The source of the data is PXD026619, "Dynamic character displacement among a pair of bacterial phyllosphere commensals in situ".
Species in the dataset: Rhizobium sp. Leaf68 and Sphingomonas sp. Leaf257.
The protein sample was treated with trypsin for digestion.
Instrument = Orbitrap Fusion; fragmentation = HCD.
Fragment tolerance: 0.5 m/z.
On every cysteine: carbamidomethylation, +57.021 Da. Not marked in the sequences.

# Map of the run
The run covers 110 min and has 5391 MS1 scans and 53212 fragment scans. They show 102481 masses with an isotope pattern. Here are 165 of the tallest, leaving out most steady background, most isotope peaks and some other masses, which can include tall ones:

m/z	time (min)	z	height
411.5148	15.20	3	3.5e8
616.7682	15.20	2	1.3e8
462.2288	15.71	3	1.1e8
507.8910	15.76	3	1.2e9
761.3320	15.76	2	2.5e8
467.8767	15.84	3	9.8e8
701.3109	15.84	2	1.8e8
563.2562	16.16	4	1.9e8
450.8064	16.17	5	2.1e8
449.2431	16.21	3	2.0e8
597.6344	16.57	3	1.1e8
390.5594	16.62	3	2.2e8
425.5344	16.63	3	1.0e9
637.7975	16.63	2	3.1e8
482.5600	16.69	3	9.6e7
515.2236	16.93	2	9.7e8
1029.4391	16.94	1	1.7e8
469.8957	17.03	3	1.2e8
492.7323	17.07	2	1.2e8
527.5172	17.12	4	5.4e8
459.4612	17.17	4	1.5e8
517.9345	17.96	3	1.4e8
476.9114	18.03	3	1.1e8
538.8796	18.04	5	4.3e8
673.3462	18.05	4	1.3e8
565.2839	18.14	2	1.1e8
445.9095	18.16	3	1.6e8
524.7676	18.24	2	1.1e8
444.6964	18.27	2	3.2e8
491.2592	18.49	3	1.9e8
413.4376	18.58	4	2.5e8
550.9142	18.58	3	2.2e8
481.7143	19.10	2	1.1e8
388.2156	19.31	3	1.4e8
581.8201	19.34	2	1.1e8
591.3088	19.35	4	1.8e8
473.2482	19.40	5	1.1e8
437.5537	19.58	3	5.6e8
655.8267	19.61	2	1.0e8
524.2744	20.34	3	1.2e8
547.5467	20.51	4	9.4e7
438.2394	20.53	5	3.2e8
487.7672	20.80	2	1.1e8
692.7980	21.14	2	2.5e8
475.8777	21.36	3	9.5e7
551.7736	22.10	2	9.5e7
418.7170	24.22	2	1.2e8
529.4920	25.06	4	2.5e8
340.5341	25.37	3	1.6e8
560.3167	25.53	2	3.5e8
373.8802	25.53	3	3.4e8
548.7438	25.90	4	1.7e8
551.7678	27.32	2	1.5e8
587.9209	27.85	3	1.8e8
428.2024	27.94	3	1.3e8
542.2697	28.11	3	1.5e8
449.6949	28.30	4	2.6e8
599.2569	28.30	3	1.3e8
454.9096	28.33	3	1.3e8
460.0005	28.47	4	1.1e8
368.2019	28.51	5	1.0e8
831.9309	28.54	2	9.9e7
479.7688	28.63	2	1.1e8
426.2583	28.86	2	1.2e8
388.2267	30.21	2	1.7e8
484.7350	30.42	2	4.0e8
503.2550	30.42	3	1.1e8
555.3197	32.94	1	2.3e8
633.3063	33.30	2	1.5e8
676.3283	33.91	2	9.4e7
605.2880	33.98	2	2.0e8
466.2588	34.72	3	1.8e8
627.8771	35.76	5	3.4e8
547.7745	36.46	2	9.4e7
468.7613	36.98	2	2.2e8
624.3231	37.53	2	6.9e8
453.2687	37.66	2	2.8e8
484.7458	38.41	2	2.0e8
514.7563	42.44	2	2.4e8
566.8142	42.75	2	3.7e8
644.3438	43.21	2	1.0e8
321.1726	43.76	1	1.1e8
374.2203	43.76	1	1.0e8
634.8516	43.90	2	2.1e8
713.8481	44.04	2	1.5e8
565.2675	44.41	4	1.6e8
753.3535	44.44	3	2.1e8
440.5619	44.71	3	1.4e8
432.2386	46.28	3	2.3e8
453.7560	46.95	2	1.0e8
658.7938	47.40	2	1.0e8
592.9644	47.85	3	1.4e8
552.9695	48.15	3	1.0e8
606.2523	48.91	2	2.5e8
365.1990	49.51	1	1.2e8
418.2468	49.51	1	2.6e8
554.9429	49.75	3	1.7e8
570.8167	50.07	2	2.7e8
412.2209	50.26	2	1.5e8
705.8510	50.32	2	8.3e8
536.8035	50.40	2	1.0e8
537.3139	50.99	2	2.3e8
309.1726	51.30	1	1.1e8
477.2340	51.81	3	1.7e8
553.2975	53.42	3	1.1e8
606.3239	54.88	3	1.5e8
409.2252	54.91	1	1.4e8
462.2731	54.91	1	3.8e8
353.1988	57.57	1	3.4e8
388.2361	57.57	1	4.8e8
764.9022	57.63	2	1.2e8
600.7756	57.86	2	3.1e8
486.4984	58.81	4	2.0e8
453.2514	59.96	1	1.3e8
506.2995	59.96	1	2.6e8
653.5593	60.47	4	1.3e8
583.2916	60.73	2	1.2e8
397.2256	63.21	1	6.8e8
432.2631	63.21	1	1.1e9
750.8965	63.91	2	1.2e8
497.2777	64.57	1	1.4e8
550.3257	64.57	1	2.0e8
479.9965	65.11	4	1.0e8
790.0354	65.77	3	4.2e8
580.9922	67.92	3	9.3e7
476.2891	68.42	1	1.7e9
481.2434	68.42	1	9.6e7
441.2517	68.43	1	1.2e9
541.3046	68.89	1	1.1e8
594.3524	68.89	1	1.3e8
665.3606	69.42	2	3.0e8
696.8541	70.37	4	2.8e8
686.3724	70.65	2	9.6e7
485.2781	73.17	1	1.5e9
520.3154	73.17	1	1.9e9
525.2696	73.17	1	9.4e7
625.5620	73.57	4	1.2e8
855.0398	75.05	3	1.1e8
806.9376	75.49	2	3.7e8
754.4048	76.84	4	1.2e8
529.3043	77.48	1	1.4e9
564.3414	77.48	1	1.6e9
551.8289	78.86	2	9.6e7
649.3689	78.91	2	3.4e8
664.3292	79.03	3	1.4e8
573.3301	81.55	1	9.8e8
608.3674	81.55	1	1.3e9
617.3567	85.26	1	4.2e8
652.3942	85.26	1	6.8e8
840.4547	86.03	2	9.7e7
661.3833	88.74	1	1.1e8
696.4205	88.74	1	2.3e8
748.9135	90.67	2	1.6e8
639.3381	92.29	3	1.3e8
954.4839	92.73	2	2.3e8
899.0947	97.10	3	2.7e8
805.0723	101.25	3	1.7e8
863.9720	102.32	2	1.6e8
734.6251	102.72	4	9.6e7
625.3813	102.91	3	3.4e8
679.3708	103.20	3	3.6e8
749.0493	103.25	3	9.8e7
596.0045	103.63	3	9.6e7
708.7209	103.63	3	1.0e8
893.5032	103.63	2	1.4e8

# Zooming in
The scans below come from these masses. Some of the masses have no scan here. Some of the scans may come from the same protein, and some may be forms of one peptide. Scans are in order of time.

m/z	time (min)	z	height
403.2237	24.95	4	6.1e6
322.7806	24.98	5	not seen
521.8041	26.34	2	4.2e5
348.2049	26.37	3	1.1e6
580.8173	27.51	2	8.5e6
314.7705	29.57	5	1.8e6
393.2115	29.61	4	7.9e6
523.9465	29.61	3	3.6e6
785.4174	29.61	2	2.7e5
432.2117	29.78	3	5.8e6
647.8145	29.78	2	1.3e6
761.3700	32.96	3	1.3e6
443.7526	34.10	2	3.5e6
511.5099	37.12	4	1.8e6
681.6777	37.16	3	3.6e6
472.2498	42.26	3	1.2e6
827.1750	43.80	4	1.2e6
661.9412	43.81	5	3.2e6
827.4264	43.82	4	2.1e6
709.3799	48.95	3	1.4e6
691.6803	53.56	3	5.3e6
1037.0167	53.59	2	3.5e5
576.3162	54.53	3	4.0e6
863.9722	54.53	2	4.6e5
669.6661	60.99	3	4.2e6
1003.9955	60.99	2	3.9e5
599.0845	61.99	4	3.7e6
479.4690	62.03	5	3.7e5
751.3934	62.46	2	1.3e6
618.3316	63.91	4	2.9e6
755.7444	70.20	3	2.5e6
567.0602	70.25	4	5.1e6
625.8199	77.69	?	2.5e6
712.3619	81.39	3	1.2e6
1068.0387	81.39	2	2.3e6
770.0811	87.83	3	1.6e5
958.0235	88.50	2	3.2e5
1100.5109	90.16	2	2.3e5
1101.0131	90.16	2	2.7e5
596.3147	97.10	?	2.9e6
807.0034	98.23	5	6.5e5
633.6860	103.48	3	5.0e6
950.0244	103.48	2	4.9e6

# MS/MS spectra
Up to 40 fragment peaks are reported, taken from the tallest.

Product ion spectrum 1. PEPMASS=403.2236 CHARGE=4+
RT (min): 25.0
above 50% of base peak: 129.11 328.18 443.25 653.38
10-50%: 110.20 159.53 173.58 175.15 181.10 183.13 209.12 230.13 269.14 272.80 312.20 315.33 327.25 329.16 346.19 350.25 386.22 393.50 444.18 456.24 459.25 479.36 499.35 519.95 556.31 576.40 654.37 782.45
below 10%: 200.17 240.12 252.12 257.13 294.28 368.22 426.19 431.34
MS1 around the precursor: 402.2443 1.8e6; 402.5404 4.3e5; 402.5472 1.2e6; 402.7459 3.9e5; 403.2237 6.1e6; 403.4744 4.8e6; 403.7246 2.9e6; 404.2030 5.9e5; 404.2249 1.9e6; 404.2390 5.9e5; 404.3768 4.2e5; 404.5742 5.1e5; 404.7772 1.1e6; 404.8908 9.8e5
Top hit: HAHLLGAKEPLMHR (confident, 99%)
Source protein: Alanine--tRNA ligase (alaS, A0A7Y7UPD6, Sphingomonas sanguinis)
Fragment assignments: 173.58 b3(2+); 175.15 y1; 181.10 a2; 209.12 b2; 230.13 b4(2+); 312.20 y2; 315.33 b6(2+); 327.25 y5(2+); 328.18 b3-H2O or y8(3+); 346.19 b3; 426.19 y3-NH3; 443.25 y3; 444.18 y3 13C; 456.24 y7(2+); 459.25 b4; 479.36 b9(2+) or b13(3+); 519.95 y9(2+); 556.31 y4; 576.40 y10(2+); 653.38 y5; 654.37 y5 13C; 782.45 y6

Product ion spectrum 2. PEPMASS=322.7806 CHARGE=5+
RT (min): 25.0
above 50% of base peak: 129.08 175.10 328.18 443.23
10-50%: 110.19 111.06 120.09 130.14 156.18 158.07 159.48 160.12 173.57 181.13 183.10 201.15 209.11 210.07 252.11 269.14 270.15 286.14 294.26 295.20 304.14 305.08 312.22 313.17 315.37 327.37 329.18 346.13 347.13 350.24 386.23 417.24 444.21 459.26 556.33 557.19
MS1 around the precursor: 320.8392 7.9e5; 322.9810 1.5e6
The same neutral mass as scan 1, at another charge and at about the same time. The peaks in common include that scan's b3(2+), b4, b6(2+), y1, y2, y3, y4 and y5(2+).
Top hit: HAHLLGAKEPLMHR (confident, 99%)
Source protein: Alanine--tRNA ligase (alaS, A0A7Y7UPD6, Sphingomonas sanguinis)
Fragment assignments: 158.07 y1-NH3; 173.57 b3(2+); 175.10 y1; 181.13 a2; 209.11 b2; 295.20 y2-NH3; 312.22 y2; 315.37 b6(2+); 327.37 y5(2+); 328.18 b3-H2O or y8(3+); 346.13 b3; 443.23 y3; 444.21 y3 13C; 459.26 b4; 556.33 y4; 557.19 y4 13C

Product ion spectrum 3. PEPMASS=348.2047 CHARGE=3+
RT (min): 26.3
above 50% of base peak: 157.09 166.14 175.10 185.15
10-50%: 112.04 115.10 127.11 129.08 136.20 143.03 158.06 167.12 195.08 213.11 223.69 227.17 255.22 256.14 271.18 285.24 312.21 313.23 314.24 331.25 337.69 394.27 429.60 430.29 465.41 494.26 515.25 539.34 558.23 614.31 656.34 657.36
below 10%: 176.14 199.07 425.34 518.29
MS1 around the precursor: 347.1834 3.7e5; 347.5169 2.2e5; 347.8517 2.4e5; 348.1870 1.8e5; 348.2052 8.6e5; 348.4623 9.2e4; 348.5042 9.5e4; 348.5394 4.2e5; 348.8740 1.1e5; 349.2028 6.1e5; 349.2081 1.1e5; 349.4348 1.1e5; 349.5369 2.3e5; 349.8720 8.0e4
Top hit: IAALVEDRR (confident, 99%)
Source protein: Alanine--tRNA ligase (alaS, A0A7Y7UPD6, Sphingomonas sanguinis)
Fragment assignments: 157.09 a2 or y1-H2O; 166.14 y2(2+); 175.10 y1; 185.15 b2 or b4(2+); 223.69 y3(2+); 256.14 b3; 313.23 y2-H2O; 331.25 y2; 337.69 y5(2+); 394.27 y6(2+); 429.60 y7(2+); 465.41 y8(2+)

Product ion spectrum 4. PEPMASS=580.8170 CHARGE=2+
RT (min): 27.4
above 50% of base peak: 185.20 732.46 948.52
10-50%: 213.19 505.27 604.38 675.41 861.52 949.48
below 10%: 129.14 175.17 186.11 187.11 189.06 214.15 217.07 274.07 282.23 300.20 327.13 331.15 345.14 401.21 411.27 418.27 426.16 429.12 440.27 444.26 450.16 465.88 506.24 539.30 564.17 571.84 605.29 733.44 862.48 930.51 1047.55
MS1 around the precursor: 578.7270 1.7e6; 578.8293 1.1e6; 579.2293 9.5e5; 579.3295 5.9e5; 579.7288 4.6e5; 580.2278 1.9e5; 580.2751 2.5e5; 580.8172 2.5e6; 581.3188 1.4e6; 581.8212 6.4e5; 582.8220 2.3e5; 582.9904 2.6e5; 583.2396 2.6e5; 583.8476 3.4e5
Top hit: IVSEGAVSSGVR (confident, 99%)
Source protein: Alanine--tRNA ligase (alaS, A0A7Y7UPD6, Sphingomonas sanguinis)
Fragment assignments: 175.17 y1; 185.20 a2; 213.19 b2; 274.07 y2; 282.23 b3-H2O; 300.20 b3; 331.15 y3; 411.27 b4-H2O; 418.27 y4; 429.12 b4; 505.27 y5; 506.24 y5 13C; 539.30 b6-H2O; 571.84 precursor-H2O(2+); 604.38 y6; 605.29 y6 13C; 675.41 y7; 732.46 y8; 733.44 y8 13C; 861.52 y9; 862.48 y9 13C; 930.51 y10-H2O; 948.52 y10; 949.48 y10 13C; 1047.55 y11

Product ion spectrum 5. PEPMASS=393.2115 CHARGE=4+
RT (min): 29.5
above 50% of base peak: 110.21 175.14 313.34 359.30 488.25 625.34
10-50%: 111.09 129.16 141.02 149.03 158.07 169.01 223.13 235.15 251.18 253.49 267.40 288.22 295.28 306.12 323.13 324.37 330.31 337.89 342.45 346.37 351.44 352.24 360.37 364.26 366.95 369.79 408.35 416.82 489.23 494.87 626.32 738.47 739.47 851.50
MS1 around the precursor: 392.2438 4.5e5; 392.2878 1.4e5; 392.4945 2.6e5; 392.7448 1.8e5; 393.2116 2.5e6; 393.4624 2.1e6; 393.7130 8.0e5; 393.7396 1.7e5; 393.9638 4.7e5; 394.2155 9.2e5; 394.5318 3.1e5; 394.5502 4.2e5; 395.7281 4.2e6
Top hit: ANHSATHLLHEALR (confident, 99%)
Source protein: Alanine--tRNA ligase (alaS, A0A7Y7UPD6, Sphingomonas sanguinis)
Fragment assignments: 110.21 imm(H); 158.07 a2 or y1-NH3; 175.14 y1; 288.22 y2; 306.12 b3-NH3; 313.34 y5(2+); 323.13 b3; 330.31 y8(3+); 359.30 y3; 369.79 y6(2+); 416.82 b8(2+) or y11(3+); 488.25 y4; 489.23 y4 13C; 494.87 y8(2+); 625.34 y5; 626.32 y5 13C; 738.47 y6; 739.47 y6 13C; 851.50 y7

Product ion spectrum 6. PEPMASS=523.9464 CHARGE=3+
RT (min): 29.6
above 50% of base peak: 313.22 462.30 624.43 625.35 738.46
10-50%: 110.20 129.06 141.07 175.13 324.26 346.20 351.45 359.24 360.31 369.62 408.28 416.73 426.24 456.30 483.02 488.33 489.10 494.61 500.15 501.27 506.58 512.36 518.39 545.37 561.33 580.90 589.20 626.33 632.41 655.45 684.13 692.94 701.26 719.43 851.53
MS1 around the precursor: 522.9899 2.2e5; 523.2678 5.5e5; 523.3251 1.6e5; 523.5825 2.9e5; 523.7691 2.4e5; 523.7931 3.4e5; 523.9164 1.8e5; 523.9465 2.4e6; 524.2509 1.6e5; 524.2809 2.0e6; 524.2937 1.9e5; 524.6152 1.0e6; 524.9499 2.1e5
The same neutral mass as scan 5, in a different charge state and at about the same time. Recurring here: that scan's y1, y3, y4, y5, y5(2+), y6 and y7.
Top hit: ANHSATHLLHEALR (confident, 99%)
Source protein: Alanine--tRNA ligase (alaS, A0A7Y7UPD6, Sphingomonas sanguinis)
Fragment assignments: 110.20 imm(H); 175.13 y1; 313.22 y5(2+); 359.24 y3; 360.31 b7(2+); 416.73 b8(2+) or y11(3+); 426.24 y7(2+); 462.30 y12(3+); 488.33 y4; 545.37 y9(2+); 580.90 y10(2+); 624.43 y11(2+); 625.35 y5; 626.33 y5 13C; 692.94 y12(2+); 719.43 b7; 738.46 y6; 851.53 y7

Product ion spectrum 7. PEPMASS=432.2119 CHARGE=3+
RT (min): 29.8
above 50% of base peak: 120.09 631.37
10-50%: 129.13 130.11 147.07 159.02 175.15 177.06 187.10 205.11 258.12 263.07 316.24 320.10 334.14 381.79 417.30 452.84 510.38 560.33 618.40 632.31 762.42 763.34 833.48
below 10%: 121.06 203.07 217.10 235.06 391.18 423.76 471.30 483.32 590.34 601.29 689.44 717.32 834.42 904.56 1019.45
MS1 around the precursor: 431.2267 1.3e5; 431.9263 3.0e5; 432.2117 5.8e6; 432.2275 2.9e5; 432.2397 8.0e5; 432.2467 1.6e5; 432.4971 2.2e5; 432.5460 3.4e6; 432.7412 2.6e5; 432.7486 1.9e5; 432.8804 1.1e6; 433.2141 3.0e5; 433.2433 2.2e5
Top hit: AGFDAAMAEQKR (confident, 99%)
Source protein: Alanine--tRNA ligase (alaS, A0A7Y7UPD6, Sphingomonas sanguinis)
Fragment assignments: 120.09 imm(F); 129.13 b2; 175.15 y1; 258.12 b3-H2O or b6-H2O(2+); 316.24 y5(2+); 381.79 y6(2+); 391.18 b4; 417.30 y7(2+); 423.76 b9-H2O(2+); 452.84 y8(2+); 510.38 y9(2+); 560.33 y4; 631.37 y5; 632.31 y5 13C; 717.32 b8-H2O; 762.42 y6; 763.34 y6 13C; 833.48 y7; 834.42 y7 13C; 904.56 y8; 1019.45 y9

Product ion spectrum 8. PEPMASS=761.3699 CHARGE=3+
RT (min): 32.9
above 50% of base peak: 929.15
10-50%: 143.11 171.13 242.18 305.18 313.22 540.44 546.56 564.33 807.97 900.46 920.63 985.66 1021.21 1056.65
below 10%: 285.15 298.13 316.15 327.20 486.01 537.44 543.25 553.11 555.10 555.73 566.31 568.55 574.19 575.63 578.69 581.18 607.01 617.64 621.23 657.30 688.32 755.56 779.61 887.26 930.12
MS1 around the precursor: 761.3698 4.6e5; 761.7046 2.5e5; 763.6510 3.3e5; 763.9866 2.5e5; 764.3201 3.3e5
Top hit: AVAALGGQGGGGRPDMAQGGGPDGTK (confident, 99%)
Source protein: Alanine--tRNA ligase (alaS, A0A7Y7UPD6, Sphingomonas sanguinis)
Fragment assignments: 143.11 a2; 171.13 b2; 242.18 b3; 305.18 y3; 313.22 b4; 316.15 y7(2+); 540.44 b7; 566.31 b14-H2O(2+); 574.19 y6; 607.01 y13-H2O(2+); 657.30 y22(3+); 688.32 y8; 755.56 precursor-H2O(3+); 779.61 y17(2+); 807.97 y18(2+); 900.46 y20(2+); 929.15 y21(2+); 985.66 y22(2+); 1021.21 y23(2+); 1056.65 y24(2+)

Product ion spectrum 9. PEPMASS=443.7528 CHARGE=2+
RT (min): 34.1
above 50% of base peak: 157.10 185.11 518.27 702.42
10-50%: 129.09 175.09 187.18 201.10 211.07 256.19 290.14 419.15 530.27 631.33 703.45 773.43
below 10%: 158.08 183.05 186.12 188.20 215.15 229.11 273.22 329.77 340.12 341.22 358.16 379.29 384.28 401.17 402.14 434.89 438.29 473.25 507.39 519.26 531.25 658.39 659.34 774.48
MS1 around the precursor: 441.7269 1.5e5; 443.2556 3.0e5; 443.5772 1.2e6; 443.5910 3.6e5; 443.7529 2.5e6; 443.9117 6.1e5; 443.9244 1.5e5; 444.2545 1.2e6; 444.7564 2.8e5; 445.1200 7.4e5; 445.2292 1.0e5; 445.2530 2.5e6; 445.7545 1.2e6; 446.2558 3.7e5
Top hit: IAALVEDR (confident, 99%)
Source protein: Alanine--tRNA ligase (alaS, A0A7Y7UPD6, Sphingomonas sanguinis)
Fragment assignments: 157.10 a2; 175.09 y1; 185.11 b2; 256.19 b3; 273.22 y2-NH3; 290.14 y2; 341.22 a4; 401.17 y3-H2O; 419.15 y3; 434.89 precursor-H2O(2+); 518.27 y4; 519.26 y4 13C; 631.33 y5; 702.42 y6; 703.45 y6 13C; 773.43 y7; 774.48 y7 13C

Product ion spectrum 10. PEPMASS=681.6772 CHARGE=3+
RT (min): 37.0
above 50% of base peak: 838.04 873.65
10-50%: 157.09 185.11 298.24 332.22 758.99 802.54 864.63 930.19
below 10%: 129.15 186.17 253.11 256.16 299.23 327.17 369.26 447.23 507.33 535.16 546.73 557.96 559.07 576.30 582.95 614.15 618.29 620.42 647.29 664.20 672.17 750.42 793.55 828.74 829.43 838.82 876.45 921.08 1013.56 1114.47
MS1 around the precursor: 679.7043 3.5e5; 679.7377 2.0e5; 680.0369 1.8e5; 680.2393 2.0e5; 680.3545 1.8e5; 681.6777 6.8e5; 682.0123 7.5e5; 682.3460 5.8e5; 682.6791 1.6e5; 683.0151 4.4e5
Top hit: ALIAASCELTHTKAEDGQK (confident, 99%)
Source protein: Alanine--tRNA ligase (alaS, A0A7Y7UPD6, Sphingomonas sanguinis)
Fragment assignments: 129.15 y1-H2O; 157.09 a2; 185.11 b2; 298.24 b3; 332.22 y3; 369.26 b4; 447.23 y4; 557.96 y10(2+); 576.30 y5; 620.42 y17(3+); 647.29 y6; 758.99 y13(2+); 793.55 y14-H2O(2+); 802.54 y14(2+); 838.04 y15(2+); 864.63 y16-H2O(2+); 873.65 y16(2+); 876.45 y8; 921.08 y17-H2O(2+); 930.19 y17(2+); 1013.56 y9; 1114.47 y10

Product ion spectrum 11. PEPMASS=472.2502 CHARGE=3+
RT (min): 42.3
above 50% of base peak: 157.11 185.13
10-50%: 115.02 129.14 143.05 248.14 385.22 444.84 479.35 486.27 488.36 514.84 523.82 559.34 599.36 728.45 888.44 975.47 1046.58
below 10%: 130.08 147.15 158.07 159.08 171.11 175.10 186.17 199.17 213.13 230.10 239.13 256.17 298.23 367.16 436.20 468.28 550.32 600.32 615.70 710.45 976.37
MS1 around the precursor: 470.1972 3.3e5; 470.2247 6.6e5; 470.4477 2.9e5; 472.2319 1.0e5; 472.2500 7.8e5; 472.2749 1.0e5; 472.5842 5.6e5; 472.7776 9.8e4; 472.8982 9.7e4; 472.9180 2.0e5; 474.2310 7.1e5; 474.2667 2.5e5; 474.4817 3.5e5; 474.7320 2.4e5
Compared with scan 10, this peptide measures about 628.28 Da lighter. The peaks in common include scan 10's b2 and b3. Shifted by that mass, divided by the ion's charge: that scan's y8 to 248.14 (y2 here), y9 to 385.22 (y3 here), y10 to 486.27 (y4 here), y13(2+) to 444.84 (y7(2+) here), y14(2+) to 488.36 (y8(2+) here).
Top hit: ALIAASCELTHTK (confident, 99%)
Source protein: Alanine--tRNA ligase (alaS, A0A7Y7UPD6, Sphingomonas sanguinis)
Fragment assignments: 129.14 y1-H2O; 147.15 y1; 157.11 a2; 185.13 b2; 230.10 y2-H2O; 248.14 y2; 298.23 b3; 367.16 y3-H2O or y10-H2O(3+); 385.22 y3; 444.84 y7(2+); 468.28 y4-H2O; 479.35 y8-H2O(2+); 486.27 y4; 488.36 y8(2+); 514.84 y9-H2O(2+); 523.82 y9(2+); 550.32 y10-H2O(2+); 559.34 y10(2+); 599.36 y5; 600.32 y5 13C; 615.70 y11(2+); 728.45 y6; 888.44 y7; 975.47 y8; 976.37 y8 13C; 1046.58 y9

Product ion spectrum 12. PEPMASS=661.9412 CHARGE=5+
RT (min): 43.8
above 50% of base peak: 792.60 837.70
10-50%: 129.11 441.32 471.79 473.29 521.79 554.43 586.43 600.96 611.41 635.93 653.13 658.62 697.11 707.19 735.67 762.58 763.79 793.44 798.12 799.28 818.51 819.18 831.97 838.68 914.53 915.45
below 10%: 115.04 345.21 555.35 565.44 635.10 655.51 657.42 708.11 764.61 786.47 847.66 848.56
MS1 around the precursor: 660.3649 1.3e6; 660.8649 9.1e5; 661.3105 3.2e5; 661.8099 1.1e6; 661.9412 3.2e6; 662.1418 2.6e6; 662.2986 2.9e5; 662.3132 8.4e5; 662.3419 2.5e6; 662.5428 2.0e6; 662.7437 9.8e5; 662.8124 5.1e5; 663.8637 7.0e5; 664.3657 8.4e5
Top hit: KAVAALGGQGGGGRPDMAQGGGPDGTKGAEALQAVR (confident, 99%)
Source protein: Alanine--tRNA ligase (alaS, A0A7Y7UPD6, Sphingomonas sanguinis)
Fragment assignments: 345.21 y3; 441.32 b5; 473.29 y4; 521.79 y10(2+); 554.43 b6; 555.35 b6 13C; 586.43 y5; 600.96 y12(2+); 611.41 b7; 657.42 y6; 697.11 b16(2+); 762.58 b17(2+); 786.47 y7; 792.60 y17(2+); 798.12 b18(2+); 837.70 y27(3+); 914.53 y9; 915.45 y9 13C

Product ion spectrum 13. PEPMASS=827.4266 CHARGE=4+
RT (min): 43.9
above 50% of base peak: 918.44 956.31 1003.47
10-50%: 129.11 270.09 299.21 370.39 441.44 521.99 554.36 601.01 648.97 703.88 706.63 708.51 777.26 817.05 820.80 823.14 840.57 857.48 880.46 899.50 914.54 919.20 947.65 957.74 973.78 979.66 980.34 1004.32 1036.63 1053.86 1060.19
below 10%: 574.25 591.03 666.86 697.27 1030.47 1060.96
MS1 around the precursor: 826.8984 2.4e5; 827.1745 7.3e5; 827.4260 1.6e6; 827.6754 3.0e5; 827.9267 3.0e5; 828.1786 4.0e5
Top hit: KAVAALGGQGGGGRPDMAQGGGPDGTKGAEALQAVR as its M+1 isotope (fairly confident, 90%)
Source protein: Alanine--tRNA ligase (alaS, A0A7Y7UPD6, Sphingomonas sanguinis)
Fragment assignments: 299.21 b3; 370.39 b4; 441.44 b5; 521.99 y10(2+); 554.36 b6; 591.03 b14(2+); 601.01 y12(2+); 857.48 y8; 880.46 y28(3+); 899.50 y29(3+); 914.54 y9; 918.44 y30(3+); 947.65 b22(2+); 957.74 y20(2+); 979.66 y32(3+); 1003.47 y33(3+); 1036.63 y34(3+); 1060.19 y35(3+)

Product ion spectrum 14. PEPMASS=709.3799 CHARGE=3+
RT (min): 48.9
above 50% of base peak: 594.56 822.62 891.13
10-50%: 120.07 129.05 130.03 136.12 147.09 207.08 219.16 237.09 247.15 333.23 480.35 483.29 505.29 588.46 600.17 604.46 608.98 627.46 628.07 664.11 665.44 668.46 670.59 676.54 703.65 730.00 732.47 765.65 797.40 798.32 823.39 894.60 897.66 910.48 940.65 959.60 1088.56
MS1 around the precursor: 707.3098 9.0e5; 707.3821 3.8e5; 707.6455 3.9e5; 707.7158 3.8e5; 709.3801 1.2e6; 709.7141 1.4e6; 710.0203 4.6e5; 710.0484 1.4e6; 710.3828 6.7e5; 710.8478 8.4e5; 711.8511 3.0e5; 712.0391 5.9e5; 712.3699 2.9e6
Top hit: VFVHNAEIQEGGIKVGDSVK (confident, 99%)
Source protein: Alanine--tRNA ligase (alaS, A0A7Y7UPD6, Sphingomonas sanguinis)
Fragment assignments: 120.07 imm(F); 129.05 y1-H2O; 147.09 y1; 219.16 a2; 247.15 b2; 333.23 y3; 480.35 y10(2+); 483.29 b4; 505.29 y5; 594.56 y17(3+); 604.46 y6 or b11-NH3(2+); 608.98 y12(2+); 627.46 y18(3+); 665.44 y13(2+); 668.46 b6; 676.54 y19(3+); 703.65 precursor-H2O(3+); 730.00 y14(2+); 732.47 y7; 765.65 y15(2+); 797.40 b7; 822.62 y16(2+); 891.13 y17(2+); 897.66 b17(2+); 910.48 b8; 940.65 y18(2+); 959.60 y10; 1088.56 y11

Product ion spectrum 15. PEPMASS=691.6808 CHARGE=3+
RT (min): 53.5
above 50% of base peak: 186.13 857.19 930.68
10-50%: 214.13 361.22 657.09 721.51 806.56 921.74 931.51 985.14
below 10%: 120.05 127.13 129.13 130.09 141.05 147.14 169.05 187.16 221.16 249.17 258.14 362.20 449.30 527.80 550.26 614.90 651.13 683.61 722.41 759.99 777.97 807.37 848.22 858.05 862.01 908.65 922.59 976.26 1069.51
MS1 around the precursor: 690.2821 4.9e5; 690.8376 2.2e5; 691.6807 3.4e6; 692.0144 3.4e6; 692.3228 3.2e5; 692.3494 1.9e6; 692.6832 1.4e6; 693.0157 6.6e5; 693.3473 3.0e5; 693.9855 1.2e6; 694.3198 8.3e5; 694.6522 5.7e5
Top hit: NVFTGLESRPYSTATSSQK (confident, 99%)
Source protein: Alanine--tRNA ligase (alaS, A0A7Y7UPD6, Sphingomonas sanguinis)
Fragment assignments: 120.05 imm(F); 129.13 y1-H2O; 147.14 y1; 186.13 a2; 214.13 b2; 258.14 y2-NH3; 361.22 b3; 449.30 y4; 550.26 y5; 657.09 y12(2+); 721.51 y13(2+); 777.97 y14(2+); 806.56 y15(2+); 857.19 y16(2+); 921.74 y17-H2O(2+); 930.68 y17(2+); 1069.51 y10

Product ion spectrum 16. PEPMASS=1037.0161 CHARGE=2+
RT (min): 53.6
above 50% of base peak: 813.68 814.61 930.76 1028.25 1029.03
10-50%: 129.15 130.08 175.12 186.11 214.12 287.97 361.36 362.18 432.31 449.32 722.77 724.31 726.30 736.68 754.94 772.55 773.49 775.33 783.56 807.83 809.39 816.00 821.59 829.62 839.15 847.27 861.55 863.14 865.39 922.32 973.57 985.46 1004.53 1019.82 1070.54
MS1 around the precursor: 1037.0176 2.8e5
Same neutral mass as scan 15, in a different charge state and at about the same time. Recurring here: that scan's b2, b3, y4 and y17(2+).
Top hit: NVFTGLESRPYSTATSSQK (fairly confident, 90%)
Source protein: Alanine--tRNA ligase (alaS, A0A7Y7UPD6, Sphingomonas sanguinis)
Fragment assignments: 129.15 y1-H2O; 186.11 a2; 214.12 b2; 361.36 b3; 362.18 y3; 449.32 y4; 809.39 y8; 930.76 y17(2+); 1004.53 b9; 1028.25 precursor-H2O(2+)

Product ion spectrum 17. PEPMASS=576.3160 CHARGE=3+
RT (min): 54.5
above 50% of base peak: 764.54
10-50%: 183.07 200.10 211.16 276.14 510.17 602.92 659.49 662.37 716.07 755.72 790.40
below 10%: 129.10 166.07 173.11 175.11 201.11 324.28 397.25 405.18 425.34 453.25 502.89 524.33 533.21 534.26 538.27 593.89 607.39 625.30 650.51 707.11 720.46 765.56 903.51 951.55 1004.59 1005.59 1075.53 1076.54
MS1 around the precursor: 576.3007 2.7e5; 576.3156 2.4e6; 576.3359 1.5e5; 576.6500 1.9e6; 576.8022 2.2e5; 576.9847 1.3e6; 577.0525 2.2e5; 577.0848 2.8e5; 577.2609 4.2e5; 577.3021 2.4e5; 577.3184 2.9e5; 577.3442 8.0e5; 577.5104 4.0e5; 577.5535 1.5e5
Top hit: AQPLIEATLKQEETR (confident, 99%)
Source protein: Alanine--tRNA ligase (alaS, A0A7Y7UPD6, Sphingomonas sanguinis)
Fragment assignments: 175.11 y1; 183.07 b2-NH3; 200.10 b2; 276.14 y2; 405.18 y3; 502.89 y8(2+); 510.17 y13(3+); 524.33 b10-H2O(2+); 533.21 b10(2+); 538.27 y9(2+); 593.89 y10-H2O(2+); 602.92 y10(2+); 650.51 y11-H2O(2+); 659.49 y11(2+); 662.37 y5; 716.07 y12(2+); 764.54 y13(2+); 790.40 y6; 903.51 y7; 1004.59 y8; 1005.59 y8 13C; 1075.53 y9; 1076.54 y9 13C

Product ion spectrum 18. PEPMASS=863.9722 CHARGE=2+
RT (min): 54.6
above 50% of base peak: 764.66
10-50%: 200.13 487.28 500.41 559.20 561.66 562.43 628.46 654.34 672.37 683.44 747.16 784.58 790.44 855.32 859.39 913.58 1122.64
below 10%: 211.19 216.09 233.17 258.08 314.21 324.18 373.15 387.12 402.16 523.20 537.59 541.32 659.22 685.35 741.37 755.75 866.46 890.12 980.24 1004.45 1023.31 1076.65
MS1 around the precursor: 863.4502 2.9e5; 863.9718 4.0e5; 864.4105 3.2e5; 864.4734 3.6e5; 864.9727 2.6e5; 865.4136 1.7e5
The same neutral mass as scan 17, at another charge and at about the same time. The peaks in common include scan 17's b2, y6, y8 and y13(2+).
Top hit: AQPLIEATLKQEETR (fairly confident, 90%)
Source protein: Alanine--tRNA ligase (alaS, A0A7Y7UPD6, Sphingomonas sanguinis)
Fragment assignments: 200.13 b2; 258.08 y2-H2O; 387.12 y3-H2O; 523.20 b5; 764.66 y13(2+); 790.44 y6; 1004.45 y8

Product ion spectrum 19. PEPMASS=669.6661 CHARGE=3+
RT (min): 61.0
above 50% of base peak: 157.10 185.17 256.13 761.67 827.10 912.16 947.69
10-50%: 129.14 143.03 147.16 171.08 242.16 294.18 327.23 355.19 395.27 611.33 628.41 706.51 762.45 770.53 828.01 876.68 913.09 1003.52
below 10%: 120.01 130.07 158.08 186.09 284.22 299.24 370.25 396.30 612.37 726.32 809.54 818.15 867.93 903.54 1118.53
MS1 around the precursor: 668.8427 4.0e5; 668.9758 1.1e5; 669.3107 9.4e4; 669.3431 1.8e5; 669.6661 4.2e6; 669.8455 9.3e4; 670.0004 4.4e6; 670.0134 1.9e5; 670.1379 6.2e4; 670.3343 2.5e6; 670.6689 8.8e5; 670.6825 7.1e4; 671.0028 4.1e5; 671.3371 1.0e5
Top hit: IAAVLQGVHDNYDTDTFK (confident, 99%)
Source protein: Alanine--tRNA ligase (alaS, A0A7Y7UPD6, Sphingomonas sanguinis)
Fragment assignments: 120.01 imm(F); 129.14 y1-H2O; 147.16 y1; 157.10 a2; 185.17 b2; 256.13 b3; 294.18 y2; 327.23 a4 or b7(2+); 355.19 b4; 395.27 y3; 396.30 y3 13C; 611.33 y5; 612.37 y5 13C; 628.41 y10(2+); 706.51 y12(2+); 726.32 y6; 770.53 y13(2+); 818.15 y14-H2O(2+); 827.10 y14(2+); 876.68 y15(2+); 912.16 y16(2+); 947.69 y17(2+); 1003.52 y8

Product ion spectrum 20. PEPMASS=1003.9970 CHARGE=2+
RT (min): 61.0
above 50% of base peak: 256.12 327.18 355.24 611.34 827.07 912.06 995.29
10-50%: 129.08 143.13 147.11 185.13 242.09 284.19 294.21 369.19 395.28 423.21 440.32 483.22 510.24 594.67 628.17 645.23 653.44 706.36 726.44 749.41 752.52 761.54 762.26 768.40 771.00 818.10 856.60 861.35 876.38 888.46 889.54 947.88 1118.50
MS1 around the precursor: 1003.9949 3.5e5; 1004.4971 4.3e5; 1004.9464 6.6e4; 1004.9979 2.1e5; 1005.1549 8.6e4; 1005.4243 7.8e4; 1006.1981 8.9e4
Same neutral mass as scan 19, in a different charge state and at about the same time. The peaks in common include that scan's y3, y5, y6, y10(2+), y12(2+), y14(2+), y15(2+) and y16(2+).
Top hit: IAAVLQGVHDNYDTDTFK (confident, 99%)
Source protein: Alanine--tRNA ligase (alaS, A0A7Y7UPD6, Sphingomonas sanguinis)
Fragment assignments: 129.08 y1-H2O; 147.11 y1; 185.13 b2; 256.12 b3; 294.21 y2; 355.24 b4; 395.28 y3; 440.32 a5; 510.24 y4; 611.34 y5; 628.17 y10(2+); 653.44 b7; 706.36 y12(2+); 726.44 y6; 749.41 b14(2+); 752.52 b8; 818.10 y14-H2O(2+); 827.07 y14(2+); 876.38 y15(2+); 889.54 b9; 912.06 y16(2+); 995.29 precursor-H2O(2+); 1118.50 y9

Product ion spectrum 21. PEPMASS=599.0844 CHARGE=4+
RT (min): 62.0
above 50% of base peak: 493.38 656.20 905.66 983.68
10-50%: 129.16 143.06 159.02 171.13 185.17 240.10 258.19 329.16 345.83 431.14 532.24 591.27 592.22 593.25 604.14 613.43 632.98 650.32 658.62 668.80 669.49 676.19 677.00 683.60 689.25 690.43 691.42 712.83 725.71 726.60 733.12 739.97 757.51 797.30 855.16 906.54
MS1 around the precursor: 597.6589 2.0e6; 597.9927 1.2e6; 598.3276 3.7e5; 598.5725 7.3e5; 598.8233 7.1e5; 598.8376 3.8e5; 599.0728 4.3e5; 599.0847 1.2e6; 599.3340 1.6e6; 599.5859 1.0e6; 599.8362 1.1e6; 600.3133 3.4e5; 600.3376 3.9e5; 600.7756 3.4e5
Top hit: ASVAVGVTDDLTGKHNAVELLRK (confident, 99%)
Source protein: Alanine--tRNA ligase (alaS, A0A7Y7UPD6, Sphingomonas sanguinis)
Fragment assignments: 129.16 y1-H2O; 159.02 b2; 240.10 b3-H2O; 258.19 b3; 329.16 b4; 532.24 y14(3+); 604.14 y16(3+); 632.98 y11(2+); 656.20 y18(3+); 683.60 y12(2+); 689.25 y19(3+); 712.83 y20(3+); 726.60 b15(2+); 739.97 y13(2+); 757.51 y6; 797.30 y14(2+); 855.16 y15(2+); 905.66 y16(2+); 983.68 y18(2+)

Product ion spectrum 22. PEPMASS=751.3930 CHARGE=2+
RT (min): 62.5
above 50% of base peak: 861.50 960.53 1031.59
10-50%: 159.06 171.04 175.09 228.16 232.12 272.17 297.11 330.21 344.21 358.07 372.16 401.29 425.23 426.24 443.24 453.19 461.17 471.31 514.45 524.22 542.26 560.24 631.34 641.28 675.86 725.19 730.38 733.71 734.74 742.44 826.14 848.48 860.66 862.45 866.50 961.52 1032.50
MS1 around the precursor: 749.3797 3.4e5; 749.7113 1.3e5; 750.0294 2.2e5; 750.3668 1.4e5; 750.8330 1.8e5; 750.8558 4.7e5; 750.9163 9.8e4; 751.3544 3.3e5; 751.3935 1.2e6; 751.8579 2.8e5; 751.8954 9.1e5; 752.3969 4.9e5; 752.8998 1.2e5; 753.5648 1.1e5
Top hit: LGGSGVAVMVAVNDGR (confident, 99%)
Source protein: Alanine--tRNA ligase (alaS, A0A7Y7UPD6, Sphingomonas sanguinis)
Fragment assignments: 171.04 b2; 175.09 y1; 228.16 b3; 232.12 y2; 297.11 b4-H2O; 330.21 y3-NH3; 344.21 a5; 372.16 b5; 443.24 a6; 453.19 b6-H2O; 461.17 y4; 471.31 b6; 524.22 b7-H2O; 542.26 b7; 560.24 y5; 631.34 y6; 641.28 b8; 730.38 y7; 742.44 precursor-H2O(2+); 861.50 y8; 862.45 y8 13C; 960.53 y9; 961.52 y9 13C; 1031.59 y10; 1032.50 y10 13C

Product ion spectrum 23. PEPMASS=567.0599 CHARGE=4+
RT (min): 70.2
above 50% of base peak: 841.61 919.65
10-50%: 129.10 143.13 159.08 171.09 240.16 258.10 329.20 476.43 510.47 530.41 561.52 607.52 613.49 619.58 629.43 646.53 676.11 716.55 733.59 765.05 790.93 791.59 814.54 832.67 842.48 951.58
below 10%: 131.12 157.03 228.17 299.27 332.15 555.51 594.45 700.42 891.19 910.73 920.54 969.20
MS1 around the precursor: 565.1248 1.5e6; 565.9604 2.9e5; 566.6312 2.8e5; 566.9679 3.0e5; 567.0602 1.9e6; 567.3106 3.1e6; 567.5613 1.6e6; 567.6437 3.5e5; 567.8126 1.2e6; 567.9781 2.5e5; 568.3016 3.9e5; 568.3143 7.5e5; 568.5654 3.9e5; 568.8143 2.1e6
Relative to scan 21, this peptide measures about 128.10 Da lighter. Shared peaks include scan 21's b2, b3 and b4. Moved by the same mass, divided by the ion's charge: that scan's y6 to 629.43 (y5 here), y12(2+) to 619.58 (y11(2+) here), y13(2+) to 676.11 (y12(2+) here), y14(2+) to 733.59 (y13(2+) here), y15(2+) to 790.93 (y14(2+) here).
Top hit: ASVAVGVTDDLTGKHNAVELLR (confident, 99%)
Source protein: Alanine--tRNA ligase (alaS, A0A7Y7UPD6, Sphingomonas sanguinis)
Fragment assignments: 131.12 a2; 159.08 b2; 240.16 b3-H2O; 258.10 b3; 329.20 b4; 476.43 y8(2+); 530.41 y4; 561.52 y15(3+); 613.49 y17(3+); 619.58 y11(2+); 629.43 y5; 646.53 y18(3+); 676.11 y12(2+); 700.42 y6; 733.59 y13(2+); 790.93 y14(2+); 814.54 y7; 832.67 y15-H2O(2+); 841.61 y15(2+); 891.19 y16(2+); 910.73 y17-H2O(2+); 919.65 y17(2+); 951.58 y8; 969.20 y18(2+)

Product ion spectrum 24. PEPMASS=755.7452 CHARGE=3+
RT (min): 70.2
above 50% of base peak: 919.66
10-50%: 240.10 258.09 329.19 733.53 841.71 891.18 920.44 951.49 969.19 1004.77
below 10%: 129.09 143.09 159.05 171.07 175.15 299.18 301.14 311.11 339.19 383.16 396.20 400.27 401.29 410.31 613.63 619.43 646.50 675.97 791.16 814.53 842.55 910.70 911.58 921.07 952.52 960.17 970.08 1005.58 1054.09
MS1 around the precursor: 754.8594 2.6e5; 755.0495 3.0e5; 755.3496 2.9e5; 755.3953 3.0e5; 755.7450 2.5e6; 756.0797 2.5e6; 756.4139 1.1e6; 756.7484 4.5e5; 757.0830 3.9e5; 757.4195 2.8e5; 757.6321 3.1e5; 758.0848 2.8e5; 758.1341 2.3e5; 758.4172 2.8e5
The same neutral mass as scan 23, in a different charge state and at about the same time. The peaks in common include that scan's y12(2+), y13(2+), y14(2+), y15(2+), y16(2+), y17(2+), y18(2+) and y18(3+).
Top hit: ASVAVGVTDDLTGKHNAVELLR (confident, 99%)
Source protein: Alanine--tRNA ligase (alaS, A0A7Y7UPD6, Sphingomonas sanguinis)
Fragment assignments: 159.05 b2; 175.15 y1; 240.10 b3-H2O; 258.09 b3; 301.14 a4; 311.11 b4-H2O; 329.19 b4; 383.16 y3-H2O; 400.27 a5; 401.29 y3; 410.31 b5-H2O; 619.43 y11(2+); 646.50 y18(3+); 675.97 y12(2+); 733.53 y13(2+); 791.16 y14(2+); 814.53 y7; 841.71 y15(2+); 891.18 y16(2+); 919.66 y17(2+); 951.49 y8; 952.52 y8 13C; 960.17 y18-H2O(2+); 969.19 y18(2+); 1004.77 y19(2+); 1054.09 y20(2+)

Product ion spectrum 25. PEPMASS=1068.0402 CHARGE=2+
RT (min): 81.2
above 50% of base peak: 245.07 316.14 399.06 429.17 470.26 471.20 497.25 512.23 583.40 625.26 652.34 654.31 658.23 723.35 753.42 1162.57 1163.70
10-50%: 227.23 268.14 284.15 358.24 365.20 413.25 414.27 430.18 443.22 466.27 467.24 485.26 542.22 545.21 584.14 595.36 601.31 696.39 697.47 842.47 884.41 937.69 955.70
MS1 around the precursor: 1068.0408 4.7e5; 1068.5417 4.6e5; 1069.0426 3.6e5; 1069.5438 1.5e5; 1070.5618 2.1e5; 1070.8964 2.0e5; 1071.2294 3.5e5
Top hit: LLDEATAGMAPGATLAGETAFK (fairly confident, 90%)
Source protein: a variant or close relative of Alanine--tRNA ligase (alaS, A0A7Y7UPD6, Sphingomonas sanguinis)
Fragment assignments: 227.23 b2; 365.20 y3; 466.27 y4; 471.20 b4; 542.22 b5; 595.36 y5; 625.26 b6-H2O; 652.34 y6; 723.35 y7; 884.41 b9-H2O; 1162.57 y12

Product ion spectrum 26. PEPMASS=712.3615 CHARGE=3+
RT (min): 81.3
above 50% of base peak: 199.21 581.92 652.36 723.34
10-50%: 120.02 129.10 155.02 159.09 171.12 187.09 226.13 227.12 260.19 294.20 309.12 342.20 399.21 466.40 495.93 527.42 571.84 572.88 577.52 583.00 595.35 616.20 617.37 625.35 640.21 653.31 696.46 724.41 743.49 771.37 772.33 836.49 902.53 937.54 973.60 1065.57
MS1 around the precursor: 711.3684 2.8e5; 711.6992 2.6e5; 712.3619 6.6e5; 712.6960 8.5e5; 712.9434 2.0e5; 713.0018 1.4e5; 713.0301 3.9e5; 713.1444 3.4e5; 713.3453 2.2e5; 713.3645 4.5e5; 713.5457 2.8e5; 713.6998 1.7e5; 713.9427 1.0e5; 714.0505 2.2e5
Same neutral mass as scan 25, at another charge and at about the same time. The peaks in common include that scan's y4, y5, y6 and y7.
Top hit: LLDEATAGMAPGATLAGETAFK (confident, 99%)
Source protein: a variant or close relative of Alanine--tRNA ligase (alaS, A0A7Y7UPD6, Sphingomonas sanguinis)
Fragment assignments: 120.02 imm(F); 129.10 y1-H2O; 199.21 a2; 294.20 y2; 342.20 b3; 466.40 y4; 572.88 y12-H2O(2+); 581.92 y12(2+); 595.35 y5; 617.37 y13(2+); 625.35 b6-H2O; 652.36 y6; 653.31 y6 13C; 696.46 b7-H2O; 723.34 y7; 724.41 y7 13C; 771.37 b8; 836.49 y8; 902.53 b9; 937.54 y9; 973.60 b10; 1065.57 y11

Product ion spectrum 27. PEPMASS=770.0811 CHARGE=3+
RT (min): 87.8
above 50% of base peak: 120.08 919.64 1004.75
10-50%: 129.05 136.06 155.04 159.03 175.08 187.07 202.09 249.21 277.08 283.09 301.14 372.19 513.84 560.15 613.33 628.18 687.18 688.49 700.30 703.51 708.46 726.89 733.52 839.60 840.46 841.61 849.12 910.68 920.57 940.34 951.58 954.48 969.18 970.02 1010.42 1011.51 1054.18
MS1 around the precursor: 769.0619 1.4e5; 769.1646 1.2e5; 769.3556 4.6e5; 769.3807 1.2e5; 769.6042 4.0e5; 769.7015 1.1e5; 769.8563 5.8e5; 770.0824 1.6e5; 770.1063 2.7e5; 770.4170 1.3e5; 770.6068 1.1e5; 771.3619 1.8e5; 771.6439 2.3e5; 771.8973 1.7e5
Relative to scan 24, this peptide measures about 43.01 Da heavier. Shared peaks include that scan's y1, y8, y13(2+), y15(2+), y17(2+), y18(2+), y19(2+) and y20(2+). Moved by the same mass: scan 24's b2 to 202.09, b3 to 301.14, b4 to 372.19.
Top hit: [Carbamyl]-ASVAVGVTDDLTGKHNAVELLR (leaning, 80%)
Source protein: Alanine--tRNA ligase (alaS, A0A7Y7UPD6, Sphingomonas sanguinis), if the peptide is right
Fragment assignments: 175.08 y1; 202.09 b2; 283.09 b3-H2O; 301.14 b3; 372.19 b4; 700.30 y6; 733.52 y13(2+); 841.61 y15(2+); 910.68 y17-H2O(2+); 919.64 y17(2+); 940.34 b10-H2O; 951.58 y8; 954.48 b19(2+); 969.18 y18(2+); 1004.75 y19(2+); 1011.51 b20(2+); 1054.18 y20(2+)

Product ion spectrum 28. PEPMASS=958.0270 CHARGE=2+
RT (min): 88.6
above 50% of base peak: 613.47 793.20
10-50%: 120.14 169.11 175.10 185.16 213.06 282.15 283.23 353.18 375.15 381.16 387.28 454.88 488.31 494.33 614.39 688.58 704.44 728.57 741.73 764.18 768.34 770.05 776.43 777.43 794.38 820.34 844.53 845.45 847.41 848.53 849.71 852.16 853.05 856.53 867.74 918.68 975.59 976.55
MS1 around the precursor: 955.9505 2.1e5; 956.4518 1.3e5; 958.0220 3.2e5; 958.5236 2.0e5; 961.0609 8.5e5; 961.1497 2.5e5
Top hit: LVPALVAEM[Oxidation]GAAYPELVR (fairly confident, 90%)
Source protein: Alanine--tRNA ligase (alaS, A0A7Y7UPD6, Sphingomonas sanguinis)
Fragment assignments: 175.10 y1; 185.16 a2; 213.06 b2; 282.15 a3; 353.18 a4; 381.16 b4; 387.28 y3; 488.31 y9(2+); 494.33 b5; 613.47 y5; 614.39 y5 13C; 776.43 y6; 793.20 b8; 794.38 b8 13C; 847.41 y7; 848.53 y7 13C; 852.16 y16(2+); 918.68 y8; 975.59 y9

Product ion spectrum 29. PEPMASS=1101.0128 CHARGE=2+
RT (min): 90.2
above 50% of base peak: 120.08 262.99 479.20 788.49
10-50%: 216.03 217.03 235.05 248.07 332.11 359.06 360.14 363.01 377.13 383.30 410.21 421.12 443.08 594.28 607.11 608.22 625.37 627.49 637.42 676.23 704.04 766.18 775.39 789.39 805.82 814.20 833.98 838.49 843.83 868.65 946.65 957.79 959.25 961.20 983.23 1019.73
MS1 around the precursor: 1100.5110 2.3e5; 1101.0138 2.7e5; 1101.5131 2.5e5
Top hit: FDFSQPVGMTADDIAEVETK as its M+1 isotope (fairly confident, 90%)
Source protein: Alanine--tRNA ligase (alaS, A0A7Y7UPD6, Sphingomonas sanguinis)
Fragment assignments: 235.05 a2; 248.07 y2; 262.99 b2; 377.13 y3; 410.21 b3; 479.20 b4-H2O; 625.37 b5; 676.23 y6; 788.49 y15(2+); 1019.73 y9

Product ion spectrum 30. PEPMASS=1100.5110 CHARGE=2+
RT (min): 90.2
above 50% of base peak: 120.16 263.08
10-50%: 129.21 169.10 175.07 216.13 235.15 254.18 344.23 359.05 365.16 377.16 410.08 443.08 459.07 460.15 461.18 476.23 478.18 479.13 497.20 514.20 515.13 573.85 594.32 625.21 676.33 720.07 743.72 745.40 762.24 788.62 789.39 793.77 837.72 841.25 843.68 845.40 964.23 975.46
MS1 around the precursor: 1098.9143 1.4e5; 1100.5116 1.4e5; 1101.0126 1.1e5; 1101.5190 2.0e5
Top hit: FDFSQPVGMTADDIAEVETK (fairly confident, 90%)
Source protein: Alanine--tRNA ligase (alaS, A0A7Y7UPD6, Sphingomonas sanguinis)
Fragment assignments: 235.15 a2; 263.08 b2; 377.16 y3; 410.08 b3; 476.23 y4; 497.20 b4; 625.21 b5; 676.33 y6; 788.62 y15(2+); 789.39 y7

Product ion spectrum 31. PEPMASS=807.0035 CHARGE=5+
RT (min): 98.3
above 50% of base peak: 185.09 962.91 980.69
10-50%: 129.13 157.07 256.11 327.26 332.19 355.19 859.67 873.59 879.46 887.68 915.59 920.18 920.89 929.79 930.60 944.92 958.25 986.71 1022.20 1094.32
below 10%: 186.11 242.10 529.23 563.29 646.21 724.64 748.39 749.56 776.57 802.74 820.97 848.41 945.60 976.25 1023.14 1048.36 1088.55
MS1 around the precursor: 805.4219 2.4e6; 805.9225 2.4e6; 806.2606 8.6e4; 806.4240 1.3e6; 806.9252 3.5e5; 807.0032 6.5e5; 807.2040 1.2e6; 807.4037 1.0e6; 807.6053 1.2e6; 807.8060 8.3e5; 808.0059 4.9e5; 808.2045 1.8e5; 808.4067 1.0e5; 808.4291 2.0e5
Relative to scan 20, the neutral mass is about 2024.00 Da heavier. Recurring here: that scan's b2, b3 and b4.
Top hit: IAAVLQGVHDNYDTDTFKALIAASCELTHTKAEDGQK (fairly confident, 90%)
Source protein: Alanine--tRNA ligase (alaS, A0A7Y7UPD6, Sphingomonas sanguinis)
Fragment assignments: 157.07 a2; 185.09 b2; 256.11 b3; 327.26 a4 or b7(2+); 332.19 y3; 355.19 b4; 724.64 y20(3+); 848.41 b16-H2O(2+); 879.46 y24(3+); 1022.20 y19(2+); 1048.36 y28(3+)

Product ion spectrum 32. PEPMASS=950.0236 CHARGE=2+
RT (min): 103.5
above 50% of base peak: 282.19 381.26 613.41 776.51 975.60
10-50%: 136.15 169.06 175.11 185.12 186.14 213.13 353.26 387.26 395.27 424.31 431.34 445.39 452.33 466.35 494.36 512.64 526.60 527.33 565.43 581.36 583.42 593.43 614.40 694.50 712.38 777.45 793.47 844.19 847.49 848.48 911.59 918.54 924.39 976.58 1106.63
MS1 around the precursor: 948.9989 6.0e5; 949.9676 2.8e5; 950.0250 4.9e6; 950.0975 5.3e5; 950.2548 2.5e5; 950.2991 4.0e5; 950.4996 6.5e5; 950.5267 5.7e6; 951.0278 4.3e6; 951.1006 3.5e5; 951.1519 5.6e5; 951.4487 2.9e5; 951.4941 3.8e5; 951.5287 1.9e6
Relative to scan 28, the neutral mass is about 16.01 Da lighter. Shared peaks include that scan's b8, y1, y3, y5, y6, y7, y8 and y9. Moved by the same mass, divided by the ion's charge: that scan's y16(2+) to 844.19.
Top hit: LVPALVAEMGAAYPELVR (confident, 99%)
Source protein: Alanine--tRNA ligase (alaS, A0A7Y7UPD6, Sphingomonas sanguinis)
Fragment assignments: 136.15 imm(Y); 175.11 y1; 185.12 a2; 213.13 b2; 282.19 a3; 353.26 a4; 381.26 b4; 387.26 y3; 466.35 a5; 494.36 b5; 565.43 a6; 593.43 b6; 613.41 y5; 614.40 y5 13C; 694.50 y13-H2O(2+); 776.51 y6; 777.45 y6 13C; 793.47 b8; 844.19 y16(2+); 847.49 y7; 848.48 y7 13C; 918.54 y8; 975.60 y9; 976.58 y9 13C; 1106.63 y10

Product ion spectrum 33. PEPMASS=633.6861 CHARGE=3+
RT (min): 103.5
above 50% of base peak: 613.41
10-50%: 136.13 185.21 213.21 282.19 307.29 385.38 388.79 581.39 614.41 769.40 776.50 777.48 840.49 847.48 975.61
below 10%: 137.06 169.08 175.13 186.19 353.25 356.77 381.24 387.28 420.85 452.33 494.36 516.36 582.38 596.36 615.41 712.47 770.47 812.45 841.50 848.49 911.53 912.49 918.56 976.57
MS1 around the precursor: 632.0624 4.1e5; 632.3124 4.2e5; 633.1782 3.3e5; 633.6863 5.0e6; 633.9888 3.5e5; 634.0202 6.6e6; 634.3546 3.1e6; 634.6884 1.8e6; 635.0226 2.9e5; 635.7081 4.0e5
Same neutral mass as scan 32, at another charge and at about the same time. Recurring here: that scan's b5, y1, y3, y5, y6, y7, y8 and y9.
Top hit: LVPALVAEMGAAYPELVR (confident, 99%)
Source protein: Alanine--tRNA ligase (alaS, A0A7Y7UPD6, Sphingomonas sanguinis)
Fragment assignments: 136.13 imm(Y); 175.13 y1; 185.21 a2; 213.21 b2; 282.19 a3; 307.29 y5(2+); 353.25 a4; 381.24 b4; 387.28 y3; 388.79 y6(2+); 494.36 b5; 516.36 y4; 596.36 y5-NH3; 613.41 y5; 614.41 y5 13C; 776.50 y6; 777.48 y6 13C; 847.48 y7; 848.49 y7 13C; 918.56 y8; 975.61 y9; 976.57 y9 13C

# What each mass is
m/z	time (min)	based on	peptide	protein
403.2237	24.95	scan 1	HAHLLGAKEPLMHR	alaS
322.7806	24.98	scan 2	HAHLLGAKEPLMHR	alaS
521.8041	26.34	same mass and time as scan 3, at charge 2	IAALVEDRR	alaS
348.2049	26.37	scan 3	IAALVEDRR	alaS
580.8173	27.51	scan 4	IVSEGAVSSGVR	alaS
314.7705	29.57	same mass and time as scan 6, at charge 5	ANHSATHLLHEALR	alaS
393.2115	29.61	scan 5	ANHSATHLLHEALR	alaS
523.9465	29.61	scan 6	ANHSATHLLHEALR	alaS
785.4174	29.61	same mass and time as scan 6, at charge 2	ANHSATHLLHEALR	alaS
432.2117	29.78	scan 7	AGFDAAMAEQKR	alaS
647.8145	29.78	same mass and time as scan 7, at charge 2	AGFDAAMAEQKR	alaS
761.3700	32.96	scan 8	AVAALGGQGGGGRPDMAQGGGPDGTK	alaS
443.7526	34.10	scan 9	IAALVEDR	alaS
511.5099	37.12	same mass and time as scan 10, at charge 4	ALIAASCELTHTKAEDGQK	alaS
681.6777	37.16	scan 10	ALIAASCELTHTKAEDGQK	alaS
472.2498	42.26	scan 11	ALIAASCELTHTK	alaS
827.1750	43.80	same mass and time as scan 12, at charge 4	KAVAALGGQGGGGRPDMAQGGGPDGTKGAEALQAVR	alaS
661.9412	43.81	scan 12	KAVAALGGQGGGGRPDMAQGGGPDGTKGAEALQAVR	alaS
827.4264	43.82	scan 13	KAVAALGGQGGGGRPDMAQGGGPDGTKGAEALQAVR as its M+1 isotope	alaS
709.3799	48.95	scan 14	VFVHNAEIQEGGIKVGDSVK	alaS
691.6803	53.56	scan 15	NVFTGLESRPYSTATSSQK	alaS
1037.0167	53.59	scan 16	NVFTGLESRPYSTATSSQK	alaS
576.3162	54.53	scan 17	AQPLIEATLKQEETR	alaS
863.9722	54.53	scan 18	AQPLIEATLKQEETR	alaS
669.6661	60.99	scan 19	IAAVLQGVHDNYDTDTFK	alaS
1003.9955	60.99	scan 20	IAAVLQGVHDNYDTDTFK	alaS
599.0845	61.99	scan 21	ASVAVGVTDDLTGKHNAVELLRK	alaS
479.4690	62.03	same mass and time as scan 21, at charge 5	ASVAVGVTDDLTGKHNAVELLRK	alaS
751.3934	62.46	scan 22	LGGSGVAVMVAVNDGR	alaS
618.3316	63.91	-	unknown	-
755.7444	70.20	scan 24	ASVAVGVTDDLTGKHNAVELLR	alaS
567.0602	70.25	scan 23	ASVAVGVTDDLTGKHNAVELLR	alaS
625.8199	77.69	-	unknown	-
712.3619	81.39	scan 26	LLDEATAGMAPGATLAGETAFK	a variant or close relative of alaS
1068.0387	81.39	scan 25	LLDEATAGMAPGATLAGETAFK	a variant or close relative of alaS
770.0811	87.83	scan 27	[Carbamyl]-ASVAVGVTDDLTGKHNAVELLR (uncertain)	alaS, if the peptide is right
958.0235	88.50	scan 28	LVPALVAEM[Oxidation]GAAYPELVR	alaS
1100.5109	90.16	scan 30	FDFSQPVGMTADDIAEVETK	alaS
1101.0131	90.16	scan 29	FDFSQPVGMTADDIAEVETK as its M+1 isotope	alaS
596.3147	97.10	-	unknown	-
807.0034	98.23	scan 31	IAAVLQGVHDNYDTDTFKALIAASCELTHTKAEDGQK	alaS
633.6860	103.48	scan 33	LVPALVAEMGAAYPELVR	alaS
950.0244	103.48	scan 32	LVPALVAEMGAAYPELVR	alaS

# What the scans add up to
- Scans 1, 2, 3, 4, 5, 6, 7, 8, 9, 10, 11, 12, 13, 14, 15, 16, 17, 18, 19, 20, 21, 22, 23, 24, 25, 26, 28, 29, 30, 31, 32 and 33: 21 peptides of Alanine--tRNA ligase (alaS, A0A7Y7UPD6, Sphingomonas sanguinis) or of its close relatives. Scan 27 may belong here too.